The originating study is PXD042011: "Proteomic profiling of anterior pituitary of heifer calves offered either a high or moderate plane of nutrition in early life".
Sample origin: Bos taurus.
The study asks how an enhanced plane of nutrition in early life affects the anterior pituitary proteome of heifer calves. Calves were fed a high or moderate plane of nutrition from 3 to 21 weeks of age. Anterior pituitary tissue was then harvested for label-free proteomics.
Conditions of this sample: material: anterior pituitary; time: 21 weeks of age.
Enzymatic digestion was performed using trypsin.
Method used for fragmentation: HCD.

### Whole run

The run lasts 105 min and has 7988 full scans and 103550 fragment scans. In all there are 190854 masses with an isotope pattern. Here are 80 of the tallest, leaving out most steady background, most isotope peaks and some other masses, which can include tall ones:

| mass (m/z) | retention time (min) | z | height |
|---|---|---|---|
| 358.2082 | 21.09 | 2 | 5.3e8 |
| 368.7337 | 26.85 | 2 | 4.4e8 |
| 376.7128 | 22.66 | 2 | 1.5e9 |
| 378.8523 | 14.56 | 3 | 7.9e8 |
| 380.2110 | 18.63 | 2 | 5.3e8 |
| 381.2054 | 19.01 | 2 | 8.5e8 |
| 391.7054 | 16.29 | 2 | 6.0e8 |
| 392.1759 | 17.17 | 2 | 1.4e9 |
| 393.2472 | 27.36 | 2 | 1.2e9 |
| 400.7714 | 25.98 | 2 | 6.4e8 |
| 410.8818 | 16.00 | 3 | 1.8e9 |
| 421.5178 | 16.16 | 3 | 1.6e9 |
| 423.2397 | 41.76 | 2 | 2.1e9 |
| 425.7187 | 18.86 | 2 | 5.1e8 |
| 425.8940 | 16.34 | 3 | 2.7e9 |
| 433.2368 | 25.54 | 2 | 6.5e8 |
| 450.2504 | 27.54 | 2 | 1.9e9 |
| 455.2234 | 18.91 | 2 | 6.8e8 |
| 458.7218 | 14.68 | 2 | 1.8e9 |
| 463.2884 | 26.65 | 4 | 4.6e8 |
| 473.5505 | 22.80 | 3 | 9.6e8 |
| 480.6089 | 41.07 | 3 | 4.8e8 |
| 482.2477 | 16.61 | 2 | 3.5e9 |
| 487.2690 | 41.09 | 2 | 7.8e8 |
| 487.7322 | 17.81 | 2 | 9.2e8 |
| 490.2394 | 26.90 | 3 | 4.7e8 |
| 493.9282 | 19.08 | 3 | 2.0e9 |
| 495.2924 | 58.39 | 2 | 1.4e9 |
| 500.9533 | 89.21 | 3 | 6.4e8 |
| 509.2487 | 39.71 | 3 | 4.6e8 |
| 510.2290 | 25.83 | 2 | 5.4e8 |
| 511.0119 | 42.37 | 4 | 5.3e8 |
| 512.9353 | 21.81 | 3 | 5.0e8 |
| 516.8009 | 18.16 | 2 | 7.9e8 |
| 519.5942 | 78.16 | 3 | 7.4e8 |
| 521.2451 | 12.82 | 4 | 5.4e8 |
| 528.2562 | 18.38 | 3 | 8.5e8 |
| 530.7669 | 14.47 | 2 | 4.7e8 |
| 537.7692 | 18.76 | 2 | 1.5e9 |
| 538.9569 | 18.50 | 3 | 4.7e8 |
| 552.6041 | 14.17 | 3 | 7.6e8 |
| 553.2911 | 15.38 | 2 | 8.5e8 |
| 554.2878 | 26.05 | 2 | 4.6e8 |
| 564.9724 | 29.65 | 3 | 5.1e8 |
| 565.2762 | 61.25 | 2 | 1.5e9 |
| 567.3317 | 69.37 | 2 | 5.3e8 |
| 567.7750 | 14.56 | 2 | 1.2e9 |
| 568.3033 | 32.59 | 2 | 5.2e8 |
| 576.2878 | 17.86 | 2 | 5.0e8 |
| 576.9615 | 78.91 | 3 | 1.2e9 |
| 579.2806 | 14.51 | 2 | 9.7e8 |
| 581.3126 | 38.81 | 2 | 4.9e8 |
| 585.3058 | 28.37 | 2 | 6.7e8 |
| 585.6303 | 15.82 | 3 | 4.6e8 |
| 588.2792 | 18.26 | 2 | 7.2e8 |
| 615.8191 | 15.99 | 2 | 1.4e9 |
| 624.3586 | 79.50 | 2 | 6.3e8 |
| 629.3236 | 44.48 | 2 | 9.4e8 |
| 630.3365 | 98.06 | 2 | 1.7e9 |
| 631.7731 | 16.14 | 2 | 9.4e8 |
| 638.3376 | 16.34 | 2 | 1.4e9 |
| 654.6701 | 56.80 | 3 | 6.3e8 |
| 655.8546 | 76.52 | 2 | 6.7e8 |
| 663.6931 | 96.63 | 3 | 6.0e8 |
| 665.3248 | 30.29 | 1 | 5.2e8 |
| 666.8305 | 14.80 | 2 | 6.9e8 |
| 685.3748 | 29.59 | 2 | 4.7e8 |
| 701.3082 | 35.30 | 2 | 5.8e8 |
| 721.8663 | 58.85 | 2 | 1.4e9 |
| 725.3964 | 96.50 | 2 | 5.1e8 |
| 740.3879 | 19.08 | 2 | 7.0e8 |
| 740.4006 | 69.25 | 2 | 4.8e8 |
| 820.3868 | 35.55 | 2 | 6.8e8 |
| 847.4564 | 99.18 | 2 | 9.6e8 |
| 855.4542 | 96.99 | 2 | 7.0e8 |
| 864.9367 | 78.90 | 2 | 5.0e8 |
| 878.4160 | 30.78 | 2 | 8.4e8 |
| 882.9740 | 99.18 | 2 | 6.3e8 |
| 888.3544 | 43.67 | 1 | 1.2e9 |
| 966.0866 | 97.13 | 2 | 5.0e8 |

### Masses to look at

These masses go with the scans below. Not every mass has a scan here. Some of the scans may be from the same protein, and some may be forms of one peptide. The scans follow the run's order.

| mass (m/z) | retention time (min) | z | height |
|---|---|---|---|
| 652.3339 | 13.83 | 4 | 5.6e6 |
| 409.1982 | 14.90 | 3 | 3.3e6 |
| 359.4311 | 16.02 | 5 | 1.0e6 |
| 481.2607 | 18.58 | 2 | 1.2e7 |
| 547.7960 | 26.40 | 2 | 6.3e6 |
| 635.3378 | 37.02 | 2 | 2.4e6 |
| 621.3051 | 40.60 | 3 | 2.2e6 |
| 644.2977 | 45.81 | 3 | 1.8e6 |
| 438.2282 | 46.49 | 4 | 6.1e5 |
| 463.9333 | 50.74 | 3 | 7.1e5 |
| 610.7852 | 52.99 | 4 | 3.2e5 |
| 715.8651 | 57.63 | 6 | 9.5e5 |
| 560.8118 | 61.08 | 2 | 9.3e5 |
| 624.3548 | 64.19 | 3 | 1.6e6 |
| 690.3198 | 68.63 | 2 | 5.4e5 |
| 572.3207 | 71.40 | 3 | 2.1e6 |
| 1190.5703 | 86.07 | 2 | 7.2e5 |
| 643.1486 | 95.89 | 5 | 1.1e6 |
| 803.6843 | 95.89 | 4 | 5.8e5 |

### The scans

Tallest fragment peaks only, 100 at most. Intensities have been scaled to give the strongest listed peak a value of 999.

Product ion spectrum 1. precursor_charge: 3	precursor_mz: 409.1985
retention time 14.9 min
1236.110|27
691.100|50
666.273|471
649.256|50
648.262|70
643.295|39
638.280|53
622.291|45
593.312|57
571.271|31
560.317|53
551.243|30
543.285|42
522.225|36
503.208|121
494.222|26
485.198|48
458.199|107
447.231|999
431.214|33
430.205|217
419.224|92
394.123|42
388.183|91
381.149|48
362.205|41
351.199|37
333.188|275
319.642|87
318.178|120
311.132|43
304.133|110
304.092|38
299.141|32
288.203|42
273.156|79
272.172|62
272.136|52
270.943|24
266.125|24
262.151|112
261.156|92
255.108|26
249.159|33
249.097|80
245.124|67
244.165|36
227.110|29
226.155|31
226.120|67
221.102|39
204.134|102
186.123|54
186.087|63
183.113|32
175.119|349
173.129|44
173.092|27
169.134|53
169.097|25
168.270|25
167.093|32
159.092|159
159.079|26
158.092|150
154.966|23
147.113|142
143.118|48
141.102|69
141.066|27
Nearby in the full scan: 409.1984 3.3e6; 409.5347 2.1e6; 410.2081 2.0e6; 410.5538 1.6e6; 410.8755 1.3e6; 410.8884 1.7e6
Hits:
1. SGKDDYINASR [0.99]
Protein: Tyrosine-protein phosphatase non-receptor type 23 (PTPN23, E1BIU7)
What each peak is: 158.092 y1-NH3, 175.119 y1, 186.087 int(NA), 186.123 int(GK), 245.124 y2-NH3, 262.151 y2, 273.156 b3, 333.188 y3, 388.183 b4, 394.123 int(DDY), 430.205 y4-NH3, 447.231 y4, 485.198 b5-H2O, 503.208 b5, 543.285 y5-NH3, 560.317 y5, 638.280 a6, 648.262 b6-H2O, 666.273 b6

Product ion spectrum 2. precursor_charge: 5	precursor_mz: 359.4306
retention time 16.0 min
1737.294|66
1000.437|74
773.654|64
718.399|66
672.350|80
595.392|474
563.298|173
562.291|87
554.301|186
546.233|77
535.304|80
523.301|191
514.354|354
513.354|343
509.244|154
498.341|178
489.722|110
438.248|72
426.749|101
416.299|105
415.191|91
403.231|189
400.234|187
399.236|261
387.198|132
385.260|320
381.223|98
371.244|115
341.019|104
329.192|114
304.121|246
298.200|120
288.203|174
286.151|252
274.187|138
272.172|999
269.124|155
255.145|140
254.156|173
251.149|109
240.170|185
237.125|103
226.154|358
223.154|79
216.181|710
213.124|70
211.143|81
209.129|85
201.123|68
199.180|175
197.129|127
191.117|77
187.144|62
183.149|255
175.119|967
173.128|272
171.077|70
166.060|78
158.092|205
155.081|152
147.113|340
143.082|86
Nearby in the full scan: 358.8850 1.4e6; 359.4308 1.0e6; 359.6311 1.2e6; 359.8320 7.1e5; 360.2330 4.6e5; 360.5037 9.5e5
Hits:
1. KKPPPRPTAPKPLLPR [0.90]
Protein: Tyrosine-protein phosphatase non-receptor type 23 (PTPN23, E1BIU7)
What each peak is: 158.092 y1-NH3, 175.119 y1, 226.154 b4^2, 240.170 b2-NH3, 255.145 y2-NH3, 272.172 y2, 274.187 y7^3, 298.200 y5^2, 385.260 y3, 498.341 y4, 523.301 int(PRPTA), 595.392 y5

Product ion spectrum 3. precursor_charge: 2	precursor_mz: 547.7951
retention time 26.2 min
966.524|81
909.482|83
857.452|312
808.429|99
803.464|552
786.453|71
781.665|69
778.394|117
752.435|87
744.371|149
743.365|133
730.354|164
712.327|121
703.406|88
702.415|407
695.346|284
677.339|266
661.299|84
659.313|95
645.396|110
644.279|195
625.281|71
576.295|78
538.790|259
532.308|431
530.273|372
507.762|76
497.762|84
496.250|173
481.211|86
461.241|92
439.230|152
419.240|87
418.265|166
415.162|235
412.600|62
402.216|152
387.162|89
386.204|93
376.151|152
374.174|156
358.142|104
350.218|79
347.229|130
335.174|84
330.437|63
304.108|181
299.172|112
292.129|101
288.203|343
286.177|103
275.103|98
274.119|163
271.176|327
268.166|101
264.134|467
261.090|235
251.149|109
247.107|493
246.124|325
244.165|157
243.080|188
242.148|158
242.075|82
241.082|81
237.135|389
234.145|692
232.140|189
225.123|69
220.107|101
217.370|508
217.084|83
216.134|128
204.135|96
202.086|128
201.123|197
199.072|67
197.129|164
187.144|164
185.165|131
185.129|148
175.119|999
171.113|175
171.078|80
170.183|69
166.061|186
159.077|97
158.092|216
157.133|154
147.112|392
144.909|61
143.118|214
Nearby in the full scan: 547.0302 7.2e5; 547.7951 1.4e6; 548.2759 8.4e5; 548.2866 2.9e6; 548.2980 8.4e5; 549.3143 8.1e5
Hits:
1. QYTGINAISK [0.99]
Protein: Actin-related protein 3 (ACTR3, P61157)
What each peak is: 147.112 y1, 216.134 y2-H2O, 234.145 y2, 264.134 a2, 274.119 b2-H2O, 275.103 b2-NH3, 292.129 b2, 299.172 int(INA), 347.229 y3, 376.151 b3-NH3, 386.204 int(TGIN), 418.265 y4, 532.308 y5, 538.790 prec-H2O^2, 645.396 y6, 659.313 b6-H2O, 702.415 y7, 730.354 b7-H2O, 803.464 y8, 966.524 y9

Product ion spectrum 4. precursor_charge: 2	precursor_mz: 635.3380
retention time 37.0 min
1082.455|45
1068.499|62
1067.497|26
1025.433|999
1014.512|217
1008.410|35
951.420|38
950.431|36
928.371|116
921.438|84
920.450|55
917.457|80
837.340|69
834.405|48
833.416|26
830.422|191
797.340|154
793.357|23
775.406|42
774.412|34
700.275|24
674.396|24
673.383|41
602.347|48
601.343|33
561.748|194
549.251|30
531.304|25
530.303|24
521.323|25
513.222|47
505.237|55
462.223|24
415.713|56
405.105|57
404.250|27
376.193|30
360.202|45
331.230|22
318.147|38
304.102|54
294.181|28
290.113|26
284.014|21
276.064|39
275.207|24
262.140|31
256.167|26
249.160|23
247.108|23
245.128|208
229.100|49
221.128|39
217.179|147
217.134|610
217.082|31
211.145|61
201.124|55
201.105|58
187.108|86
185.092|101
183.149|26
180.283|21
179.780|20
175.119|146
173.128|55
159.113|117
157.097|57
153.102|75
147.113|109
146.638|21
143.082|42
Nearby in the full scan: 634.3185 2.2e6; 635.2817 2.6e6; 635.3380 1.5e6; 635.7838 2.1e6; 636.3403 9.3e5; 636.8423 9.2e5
Hits:
1. AALPSPALSAEDK [0.90]
Protein: Tyrosine-protein phosphatase non-receptor type 23 (PTPN23, E1BIU7)
What each peak is: 143.082 b2, 147.113 y1, 256.167 b3, 262.140 y2, 415.713 y8^2, 462.223 y4, 549.251 y5, 830.422 y8, 917.457 y9, 1014.512 y10
Likely co-fragmented peptide: FPPMYEENSR, charge 2, m/z 635.28; its peaks: 175.119 y1, 245.128 b2, 376.193 y3, 505.237 y4, 797.340 y6, 1008.410 b8, 1025.433 y8

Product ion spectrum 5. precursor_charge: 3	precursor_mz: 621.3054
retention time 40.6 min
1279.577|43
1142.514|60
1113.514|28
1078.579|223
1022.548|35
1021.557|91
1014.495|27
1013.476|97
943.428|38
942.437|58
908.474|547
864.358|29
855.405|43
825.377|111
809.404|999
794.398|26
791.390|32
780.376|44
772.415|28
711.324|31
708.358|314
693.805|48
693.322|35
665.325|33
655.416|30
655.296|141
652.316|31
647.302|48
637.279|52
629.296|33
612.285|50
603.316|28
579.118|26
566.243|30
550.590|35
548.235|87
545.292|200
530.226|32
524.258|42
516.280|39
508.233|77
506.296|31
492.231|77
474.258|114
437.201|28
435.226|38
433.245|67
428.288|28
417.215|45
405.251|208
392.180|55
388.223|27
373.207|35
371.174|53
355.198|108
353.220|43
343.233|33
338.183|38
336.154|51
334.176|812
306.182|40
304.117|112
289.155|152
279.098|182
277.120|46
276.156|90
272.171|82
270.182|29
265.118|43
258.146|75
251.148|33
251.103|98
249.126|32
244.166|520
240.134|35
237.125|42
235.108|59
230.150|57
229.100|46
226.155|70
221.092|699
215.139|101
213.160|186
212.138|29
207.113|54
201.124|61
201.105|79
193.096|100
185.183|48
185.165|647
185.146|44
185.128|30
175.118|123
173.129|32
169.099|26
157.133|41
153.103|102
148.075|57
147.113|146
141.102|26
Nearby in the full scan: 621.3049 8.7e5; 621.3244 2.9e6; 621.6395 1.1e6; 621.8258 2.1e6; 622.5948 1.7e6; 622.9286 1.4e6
Hits:
1. LVPMAAHEASSLYSEEK [0.99]
Protein: Tyrosine-protein phosphatase non-receptor type 23 (PTPN23, E1BIU7)
What each peak is: 147.113 y1, 185.165 a2, 213.160 b2, 258.146 y2-H2O, 276.156 y2, 492.231 y4, 550.590 y15^3, 637.279 y5-H2O, 655.296 y5, 711.324 y13^2, 825.377 y15^2, 855.405 y7, 942.437 y8, 1013.476 y9, 1142.514 y10, 1279.577 y11
Likely co-fragmented peptide: YGLVTYATEPK, charge 2, m/z 621.32; its peaks: 221.092 b2, 244.166 y2, 334.176 b3, 373.207 y3, 433.245 b4, 474.258 y4, 545.292 y5, 708.358 y6, 809.404 y7, 908.474 y8, 1021.557 y9, 1078.579 y10

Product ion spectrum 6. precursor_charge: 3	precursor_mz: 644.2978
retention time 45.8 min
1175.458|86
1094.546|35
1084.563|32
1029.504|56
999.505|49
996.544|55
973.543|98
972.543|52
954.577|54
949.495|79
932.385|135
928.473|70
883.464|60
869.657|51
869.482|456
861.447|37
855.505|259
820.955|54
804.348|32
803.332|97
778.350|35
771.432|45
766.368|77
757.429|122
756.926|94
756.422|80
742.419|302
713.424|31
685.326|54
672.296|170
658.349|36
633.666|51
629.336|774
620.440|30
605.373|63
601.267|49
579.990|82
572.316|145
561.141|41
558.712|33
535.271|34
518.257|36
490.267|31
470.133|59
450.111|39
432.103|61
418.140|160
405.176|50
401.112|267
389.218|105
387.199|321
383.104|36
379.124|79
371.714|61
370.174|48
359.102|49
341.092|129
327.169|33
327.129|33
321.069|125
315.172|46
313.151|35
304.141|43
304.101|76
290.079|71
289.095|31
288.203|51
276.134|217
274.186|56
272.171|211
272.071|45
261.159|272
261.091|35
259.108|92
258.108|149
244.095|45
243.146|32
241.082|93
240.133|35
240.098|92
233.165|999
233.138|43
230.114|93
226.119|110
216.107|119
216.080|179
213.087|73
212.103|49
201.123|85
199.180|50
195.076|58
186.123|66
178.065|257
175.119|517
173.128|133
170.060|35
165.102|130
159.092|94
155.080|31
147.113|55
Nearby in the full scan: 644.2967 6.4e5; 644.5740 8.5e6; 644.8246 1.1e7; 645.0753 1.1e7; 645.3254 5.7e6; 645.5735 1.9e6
Hits:
1. REEGEAMEAGDLPEELR [0.99]
Protein: Tyrosine-protein phosphatase non-receptor type 23 (PTPN23, E1BIU7)
What each peak is: 175.119 y1, 288.203 y2, 387.199 a3, 601.267 b5, 672.296 b6, 756.422 y6, 803.332 b7, 928.473 y8, 932.385 b8, 999.505 y9, 1175.458 b11
Likely co-fragmented peptide: LFQEC(+57.02)C(+57.02)PQSTDRVVLIGGKPDR, charge 4, m/z 644.57; its peaks: 261.159 b2, 389.218 b3, 518.257 b4, 572.316 y5, 629.336 y6, 742.419 y7, 855.505 y8, 954.577 y9

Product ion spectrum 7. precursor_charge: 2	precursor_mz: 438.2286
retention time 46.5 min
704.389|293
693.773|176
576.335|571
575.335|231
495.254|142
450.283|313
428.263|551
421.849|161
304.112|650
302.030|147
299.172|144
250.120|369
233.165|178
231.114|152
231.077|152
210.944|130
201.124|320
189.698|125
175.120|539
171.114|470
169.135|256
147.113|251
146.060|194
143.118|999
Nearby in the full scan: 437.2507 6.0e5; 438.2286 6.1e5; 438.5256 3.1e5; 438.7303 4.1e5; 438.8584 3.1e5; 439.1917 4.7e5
Hits: unidentified

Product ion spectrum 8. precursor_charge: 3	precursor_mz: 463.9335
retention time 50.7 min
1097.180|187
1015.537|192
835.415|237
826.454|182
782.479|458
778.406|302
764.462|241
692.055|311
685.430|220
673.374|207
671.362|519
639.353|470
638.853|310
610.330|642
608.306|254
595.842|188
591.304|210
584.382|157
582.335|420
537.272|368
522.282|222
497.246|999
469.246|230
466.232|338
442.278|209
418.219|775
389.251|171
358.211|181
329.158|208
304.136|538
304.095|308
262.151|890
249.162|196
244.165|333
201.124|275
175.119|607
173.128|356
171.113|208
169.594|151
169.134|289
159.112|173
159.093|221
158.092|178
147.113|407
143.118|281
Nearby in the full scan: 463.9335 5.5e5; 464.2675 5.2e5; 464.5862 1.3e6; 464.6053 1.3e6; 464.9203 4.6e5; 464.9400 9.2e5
Hits:
1. ISVVRPFSIESR [0.98]
Protein: Transforming acidic coiled-coil containing protein 1 (TACC1, A0A3Q1LSQ0)
What each peak is: 158.092 y1-NH3, 173.128 a2, 175.119 y1, 201.124 b2, 262.151 y2, 418.219 y7^2, 442.278 int(SVVR), 591.304 y5, 638.853 y11^2, 639.353 y11^2 M+1
Likely co-fragmented peptide: GRDPALPTLLNPK, charge 3, m/z 464.61; its peaks: 147.113 y1, 244.165 y2, 329.158 b3, 497.246 b5, 610.330 b6, 782.479 y7

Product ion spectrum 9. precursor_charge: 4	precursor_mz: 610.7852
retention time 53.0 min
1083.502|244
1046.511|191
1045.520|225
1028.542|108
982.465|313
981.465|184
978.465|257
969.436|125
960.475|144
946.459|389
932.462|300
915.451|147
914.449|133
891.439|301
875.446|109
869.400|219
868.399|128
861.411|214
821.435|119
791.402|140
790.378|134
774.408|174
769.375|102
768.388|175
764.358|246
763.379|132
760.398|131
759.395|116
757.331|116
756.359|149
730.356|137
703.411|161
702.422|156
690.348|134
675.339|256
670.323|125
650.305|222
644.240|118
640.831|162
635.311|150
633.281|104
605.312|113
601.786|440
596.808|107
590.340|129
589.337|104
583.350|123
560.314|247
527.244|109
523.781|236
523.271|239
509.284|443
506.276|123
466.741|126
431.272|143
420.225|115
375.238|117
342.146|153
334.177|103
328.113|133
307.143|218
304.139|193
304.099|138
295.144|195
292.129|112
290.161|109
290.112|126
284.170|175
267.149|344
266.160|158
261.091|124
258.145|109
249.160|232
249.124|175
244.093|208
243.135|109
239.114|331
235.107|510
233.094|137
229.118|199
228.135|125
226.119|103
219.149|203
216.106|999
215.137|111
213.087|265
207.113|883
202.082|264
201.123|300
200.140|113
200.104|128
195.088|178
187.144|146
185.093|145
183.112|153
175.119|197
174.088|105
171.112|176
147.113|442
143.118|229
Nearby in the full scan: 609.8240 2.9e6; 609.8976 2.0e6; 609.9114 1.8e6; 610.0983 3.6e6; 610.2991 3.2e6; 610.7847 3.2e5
Hits:
1. NGYHGDLNETFFVGDVDEGARK [0.90]
Protein: Methionine aminopeptidase 1 (METAP1, A6QLA4)
What each peak is: 147.113 y1, 307.143 a3, 431.272 y4, 523.271 y10^2, 560.314 y5, 596.808 y11^2, 644.240 b6, 670.323 y12^2, 675.339 y6, 757.331 b7, 774.408 y7, 946.459 y9, 1045.520 y10
Likely co-fragmented peptide: AYGSYEELAKDPDVEVAYIGTQHPQHK, charge 5, m/z 609.90; its peaks: 235.107 b2, 284.170 y2, 292.129 b3, 509.284 y4, 875.446 y7, 932.462 y8

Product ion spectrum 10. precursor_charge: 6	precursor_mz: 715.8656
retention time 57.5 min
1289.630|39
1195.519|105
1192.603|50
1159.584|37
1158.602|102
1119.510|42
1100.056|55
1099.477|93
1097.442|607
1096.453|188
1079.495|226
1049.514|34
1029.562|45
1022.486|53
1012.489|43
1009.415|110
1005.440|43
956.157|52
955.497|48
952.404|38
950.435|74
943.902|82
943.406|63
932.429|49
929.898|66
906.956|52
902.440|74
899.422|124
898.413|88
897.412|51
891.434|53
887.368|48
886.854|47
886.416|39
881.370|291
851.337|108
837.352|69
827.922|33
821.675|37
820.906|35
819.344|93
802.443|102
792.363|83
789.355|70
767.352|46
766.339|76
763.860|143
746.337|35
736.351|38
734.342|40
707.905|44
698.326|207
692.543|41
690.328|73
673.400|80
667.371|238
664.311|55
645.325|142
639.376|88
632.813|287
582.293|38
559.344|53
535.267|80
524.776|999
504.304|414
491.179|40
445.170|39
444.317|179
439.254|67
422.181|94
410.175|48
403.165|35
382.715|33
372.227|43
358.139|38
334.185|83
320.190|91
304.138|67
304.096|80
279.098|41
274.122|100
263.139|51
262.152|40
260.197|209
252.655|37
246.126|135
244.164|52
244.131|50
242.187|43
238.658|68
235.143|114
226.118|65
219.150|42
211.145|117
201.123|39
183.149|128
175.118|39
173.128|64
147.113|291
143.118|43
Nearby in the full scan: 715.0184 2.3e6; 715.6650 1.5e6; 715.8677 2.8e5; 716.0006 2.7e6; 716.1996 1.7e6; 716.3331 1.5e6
Hits:
1. LRPHYPLMPTRPVPSYIQRPDYADHPLGMSESEQALK [0.90]
Protein: Methionine aminopeptidase 1 (METAP1, A6QLA4)
What each peak is: 147.113 y1, 175.118 b3-H2O^2, 242.187 y2-H2O, 252.655 b4^2, 260.197 y2, 334.185 b5^2, 382.715 b6^2, 439.254 b7^2, 504.304 b4, 639.376 a5, 645.325 y12^2, 667.371 b5, 891.434 y8, 955.497 b24^3, 1005.440 y9-NH3, 1022.486 y9, 1079.495 y10, 1192.603 y11, 1289.630 y12

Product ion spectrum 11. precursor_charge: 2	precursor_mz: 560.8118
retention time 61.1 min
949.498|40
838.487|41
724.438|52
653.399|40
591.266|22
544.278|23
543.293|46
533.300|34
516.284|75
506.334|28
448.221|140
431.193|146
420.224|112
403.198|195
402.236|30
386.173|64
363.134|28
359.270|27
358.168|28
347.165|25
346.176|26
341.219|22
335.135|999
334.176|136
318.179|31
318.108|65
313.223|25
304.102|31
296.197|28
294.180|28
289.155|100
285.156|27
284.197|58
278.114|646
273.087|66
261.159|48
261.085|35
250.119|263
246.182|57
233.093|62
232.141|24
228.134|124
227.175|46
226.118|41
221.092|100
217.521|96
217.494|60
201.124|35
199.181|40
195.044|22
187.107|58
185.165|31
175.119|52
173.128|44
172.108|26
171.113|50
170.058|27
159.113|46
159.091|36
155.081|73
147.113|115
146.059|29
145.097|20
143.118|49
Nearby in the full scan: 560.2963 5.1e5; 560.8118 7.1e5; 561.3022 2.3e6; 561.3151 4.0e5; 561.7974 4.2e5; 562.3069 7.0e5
Hits:
1. GPQNAFFLVK [0.90]
Protein: TEA domain transcription factor 1 (TEAD1, A0A3Q1M3C1)
What each peak is: 147.113 y1, 155.081 b2, 246.182 y2, 359.270 y3, 506.334 y4, 653.399 y5, 724.438 y6, 838.487 y7

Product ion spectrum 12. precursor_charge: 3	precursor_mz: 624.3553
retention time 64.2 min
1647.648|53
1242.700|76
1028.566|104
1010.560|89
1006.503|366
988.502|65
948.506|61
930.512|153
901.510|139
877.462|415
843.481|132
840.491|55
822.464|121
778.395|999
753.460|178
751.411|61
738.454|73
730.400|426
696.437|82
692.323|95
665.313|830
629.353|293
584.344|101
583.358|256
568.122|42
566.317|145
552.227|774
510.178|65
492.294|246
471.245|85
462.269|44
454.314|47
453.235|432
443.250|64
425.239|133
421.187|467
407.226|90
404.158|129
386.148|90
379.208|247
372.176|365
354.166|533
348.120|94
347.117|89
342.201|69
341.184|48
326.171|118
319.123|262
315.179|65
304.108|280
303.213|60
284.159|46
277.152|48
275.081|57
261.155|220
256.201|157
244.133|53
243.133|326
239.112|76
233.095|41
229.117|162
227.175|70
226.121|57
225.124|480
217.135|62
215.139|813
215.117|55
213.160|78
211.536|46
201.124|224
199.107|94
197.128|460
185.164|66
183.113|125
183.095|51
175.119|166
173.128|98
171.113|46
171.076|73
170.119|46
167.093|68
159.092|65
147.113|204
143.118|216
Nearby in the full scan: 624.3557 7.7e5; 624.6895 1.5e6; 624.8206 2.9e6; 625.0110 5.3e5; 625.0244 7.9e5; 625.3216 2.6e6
Hits:
1. RLIAELGSTSITHLGFR [0.99]
Protein: Protein FAM3C (FAM3C, A5PKI3)
What each peak is: 175.119 y1, 315.179 y5^2, 379.208 y3, 454.314 b4, 462.269 b9-H2O^2, 492.294 y4, 583.358 b5, 629.353 y5, 696.437 b6, 730.400 y6, 753.460 b7, 840.491 b8, 843.481 y7, 930.512 y8, 1010.560 b10-H2O, 1028.566 b10, 1242.700 b12
Likely co-fragmented peptide: ELEVLLMC(+57.02)NK, charge 2, m/z 624.82; its peaks: 147.113 y1, 243.133 b2, 261.155 y2, 372.176 b3, 421.187 y3, 471.245 b4, 552.227 y4, 665.313 y5, 778.395 y6, 877.462 y7, 1006.503 y8

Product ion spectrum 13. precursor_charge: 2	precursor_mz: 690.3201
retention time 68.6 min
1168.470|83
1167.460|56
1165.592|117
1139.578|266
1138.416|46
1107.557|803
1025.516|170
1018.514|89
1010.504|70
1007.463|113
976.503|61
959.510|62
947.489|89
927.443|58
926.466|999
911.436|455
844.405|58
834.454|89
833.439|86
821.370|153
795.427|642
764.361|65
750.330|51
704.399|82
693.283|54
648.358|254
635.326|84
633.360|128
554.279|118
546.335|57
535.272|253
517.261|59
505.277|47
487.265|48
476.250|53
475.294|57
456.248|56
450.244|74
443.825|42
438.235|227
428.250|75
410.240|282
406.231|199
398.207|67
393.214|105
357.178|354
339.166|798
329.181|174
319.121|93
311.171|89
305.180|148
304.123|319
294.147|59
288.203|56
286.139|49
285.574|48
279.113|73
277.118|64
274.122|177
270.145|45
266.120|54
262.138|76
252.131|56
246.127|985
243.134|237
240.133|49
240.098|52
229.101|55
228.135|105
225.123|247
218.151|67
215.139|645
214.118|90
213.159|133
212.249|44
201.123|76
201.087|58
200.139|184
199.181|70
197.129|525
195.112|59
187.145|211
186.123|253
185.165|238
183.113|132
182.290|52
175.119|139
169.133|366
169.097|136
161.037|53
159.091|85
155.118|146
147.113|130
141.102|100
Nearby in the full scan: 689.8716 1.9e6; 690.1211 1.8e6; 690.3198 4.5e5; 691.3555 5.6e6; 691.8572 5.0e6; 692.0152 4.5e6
Hits:
1. VIC(+57.02)WAEDMLDK [0.90]
Protein: Methylthioribose-1-phosphate isomerase (MRI1, Q2NL31)
What each peak is: 147.113 y1, 159.091 imm W, 185.165 a2, 213.159 b2, 262.138 y2, 750.330 y6, 821.370 y7, 1007.463 y8, 1167.460 y9
Likely co-fragmented peptide: C(+57.02)LPVFENAAFGR, charge 2, m/z 690.84; its peaks: 175.119 y1, 274.122 b2, 450.244 y4, 635.326 y6, 764.361 y7, 911.436 y8, 1010.504 y9, 1107.557 y10

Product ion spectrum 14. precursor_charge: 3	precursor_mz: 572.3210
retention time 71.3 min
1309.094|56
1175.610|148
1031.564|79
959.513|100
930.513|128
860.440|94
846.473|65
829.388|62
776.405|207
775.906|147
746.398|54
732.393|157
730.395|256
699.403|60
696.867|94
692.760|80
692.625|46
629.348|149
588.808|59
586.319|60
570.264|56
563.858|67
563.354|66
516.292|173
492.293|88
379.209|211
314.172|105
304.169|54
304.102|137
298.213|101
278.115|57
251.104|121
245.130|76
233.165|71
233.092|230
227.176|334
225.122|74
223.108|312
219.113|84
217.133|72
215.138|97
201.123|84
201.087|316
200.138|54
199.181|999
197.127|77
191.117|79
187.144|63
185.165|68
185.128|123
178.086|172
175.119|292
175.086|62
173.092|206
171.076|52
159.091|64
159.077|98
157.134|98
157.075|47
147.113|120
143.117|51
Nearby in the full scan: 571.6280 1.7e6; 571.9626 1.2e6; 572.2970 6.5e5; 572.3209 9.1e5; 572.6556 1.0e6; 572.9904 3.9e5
Compared with scan 12, this peptide measures about 156.10 Da lighter. Shared peaks include scan 12's y1, y3, y4, y5, y6 and y8. Shifted by that mass: scan 12's b4 to 298.213 (b3 here).
Hits:
1. LIAELGSTSITHLGFR [0.99]
Protein: Protein FAM3C (FAM3C, A5PKI3)
What each peak is: 175.119 y1, 199.181 a2, 227.176 b2, 298.213 b3, 314.172 int(IAE), 379.209 y3, 492.293 y4, 516.292 y9^2, 629.348 y5, 730.395 y6, 930.513 y8, 1031.564 y9, 1175.610 y11

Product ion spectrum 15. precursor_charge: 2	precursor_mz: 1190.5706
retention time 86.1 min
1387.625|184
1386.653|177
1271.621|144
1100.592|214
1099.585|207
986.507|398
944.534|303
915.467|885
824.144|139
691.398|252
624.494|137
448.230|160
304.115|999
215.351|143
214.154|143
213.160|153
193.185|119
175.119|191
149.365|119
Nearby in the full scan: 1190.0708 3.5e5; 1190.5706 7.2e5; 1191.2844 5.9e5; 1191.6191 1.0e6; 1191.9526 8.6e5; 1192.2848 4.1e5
Hits:
1. LVATDGAFSMDGDIAPLQEIC(+57.02)R with an M+1 precursor [0.90]
Protein: 2-amino-3-ketobutyrate coenzyme A ligase, mitochondrial (GCAT, Q0P5L8)
What each peak is: 175.119 y1, 213.160 b2, 448.230 y3, 915.467 y7, 986.507 y8, 1099.585 y9, 1100.592 y9 M+1, 1271.621 y11, 1386.653 y12

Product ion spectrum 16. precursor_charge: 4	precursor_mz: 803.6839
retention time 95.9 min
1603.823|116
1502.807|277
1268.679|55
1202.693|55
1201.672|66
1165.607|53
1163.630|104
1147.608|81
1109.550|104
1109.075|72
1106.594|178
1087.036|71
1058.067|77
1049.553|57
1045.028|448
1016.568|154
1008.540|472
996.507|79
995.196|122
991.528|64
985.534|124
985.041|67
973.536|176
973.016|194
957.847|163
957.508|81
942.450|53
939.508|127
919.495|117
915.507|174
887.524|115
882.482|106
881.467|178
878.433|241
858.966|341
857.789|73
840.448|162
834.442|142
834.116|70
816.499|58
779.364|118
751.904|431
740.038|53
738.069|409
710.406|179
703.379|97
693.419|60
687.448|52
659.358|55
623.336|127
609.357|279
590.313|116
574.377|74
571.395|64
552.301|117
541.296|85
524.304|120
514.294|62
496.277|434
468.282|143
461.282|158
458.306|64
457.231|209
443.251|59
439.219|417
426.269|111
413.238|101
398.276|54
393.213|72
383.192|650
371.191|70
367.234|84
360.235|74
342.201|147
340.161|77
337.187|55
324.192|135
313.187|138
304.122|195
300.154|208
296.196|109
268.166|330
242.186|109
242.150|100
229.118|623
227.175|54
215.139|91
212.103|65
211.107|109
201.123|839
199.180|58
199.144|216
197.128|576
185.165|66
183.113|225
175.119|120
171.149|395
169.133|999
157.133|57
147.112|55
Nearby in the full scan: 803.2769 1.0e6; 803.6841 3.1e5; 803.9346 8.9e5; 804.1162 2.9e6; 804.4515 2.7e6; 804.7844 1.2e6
Hits:
1. EVLDIAAGLIKPGVTTEEIDHAVHLAC(+57.02)IAR [0.99]
Protein: Methionine aminopeptidase 1 (METAP1, A6QLA4)
What each peak is: 175.119 y1, 201.123 a2, 211.107 b2-H2O, 229.118 b2, 242.150 int(AGL), 300.154 int(DIA), 313.187 int(IAAG), 324.192 b3-H2O, 342.201 b3, 371.191 int(DIAA), 413.238 int(LDIA), 439.219 b4-H2O, 457.231 b4, 552.301 b5-H2O, 590.313 y5, 623.336 b6-H2O, 703.379 y6, 834.116 y23^3, 840.448 y7, 857.789 y24^3, 881.467 y25^3, 882.482 b9, 939.508 y8, 957.508 y27^3, 957.847 y27^3 M+1, 995.196 y28^3, 996.507 y18^2, 1045.028 y19^2, 1109.075 y20^2, 1147.608 y10, 1165.607 y21^2, 1202.693 b12-H2O

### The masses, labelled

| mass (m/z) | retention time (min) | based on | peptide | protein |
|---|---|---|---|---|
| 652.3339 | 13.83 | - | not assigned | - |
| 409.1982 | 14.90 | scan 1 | SGKDDYINASR | PTPN23 |
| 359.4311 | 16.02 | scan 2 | KKPPPRPTAPKPLLPR | PTPN23 |
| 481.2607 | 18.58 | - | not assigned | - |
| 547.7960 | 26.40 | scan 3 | QYTGINAISK | ACTR3 |
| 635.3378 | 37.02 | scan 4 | AALPSPALSAEDK | PTPN23 |
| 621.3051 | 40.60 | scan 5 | LVPMAAHEASSLYSEEK | PTPN23 |
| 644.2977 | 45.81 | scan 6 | REEGEAMEAGDLPEELR | PTPN23 |
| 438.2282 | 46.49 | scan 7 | not assigned | - |
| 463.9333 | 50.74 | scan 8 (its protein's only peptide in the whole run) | ISVVRPFSIESR | TACC1 (rests on one peptide) |
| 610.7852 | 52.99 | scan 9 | NGYHGDLNETFFVGDVDEGARK | METAP1 |
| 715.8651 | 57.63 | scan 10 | LRPHYPLMPTRPVPSYIQRPDYADHPLGMSESEQALK | METAP1 |
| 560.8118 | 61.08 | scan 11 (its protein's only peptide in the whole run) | GPQNAFFLVK | TEAD1 (rests on one peptide) |
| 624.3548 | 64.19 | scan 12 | RLIAELGSTSITHLGFR | FAM3C |
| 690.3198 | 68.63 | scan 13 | VIC(+57.02)WAEDMLDK | MRI1 |
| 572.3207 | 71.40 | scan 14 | LIAELGSTSITHLGFR | FAM3C |
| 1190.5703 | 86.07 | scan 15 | LVATDGAFSMDGDIAPLQEIC(+57.02)R with an M+1 precursor | GCAT |
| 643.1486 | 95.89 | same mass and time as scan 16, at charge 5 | EVLDIAAGLIKPGVTTEEIDHAVHLAC(+57.02)IAR | METAP1 |
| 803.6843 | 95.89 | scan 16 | EVLDIAAGLIKPGVTTEEIDHAVHLAC(+57.02)IAR | METAP1 |

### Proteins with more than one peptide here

- Scans 1, 2, 4, 5 and 6: 5 peptides of Tyrosine-protein phosphatase non-receptor type 23 (PTPN23, E1BIU7). These scans cover residues 360-376, 538-550, 714-746 and 1219-1229 of its 1617 residues.
- Scans 9, 10 and 16: 3 peptides of Methionine aminopeptidase 1 (METAP1, A6QLA4). These scans cover residues 87-123, 148-177 and 226-247 of its 386 residues.
- Scans 12 and 14: 2 peptides of Protein FAM3C (FAM3C, A5PKI3). These scans cover residues 163-179 of its 227 residues.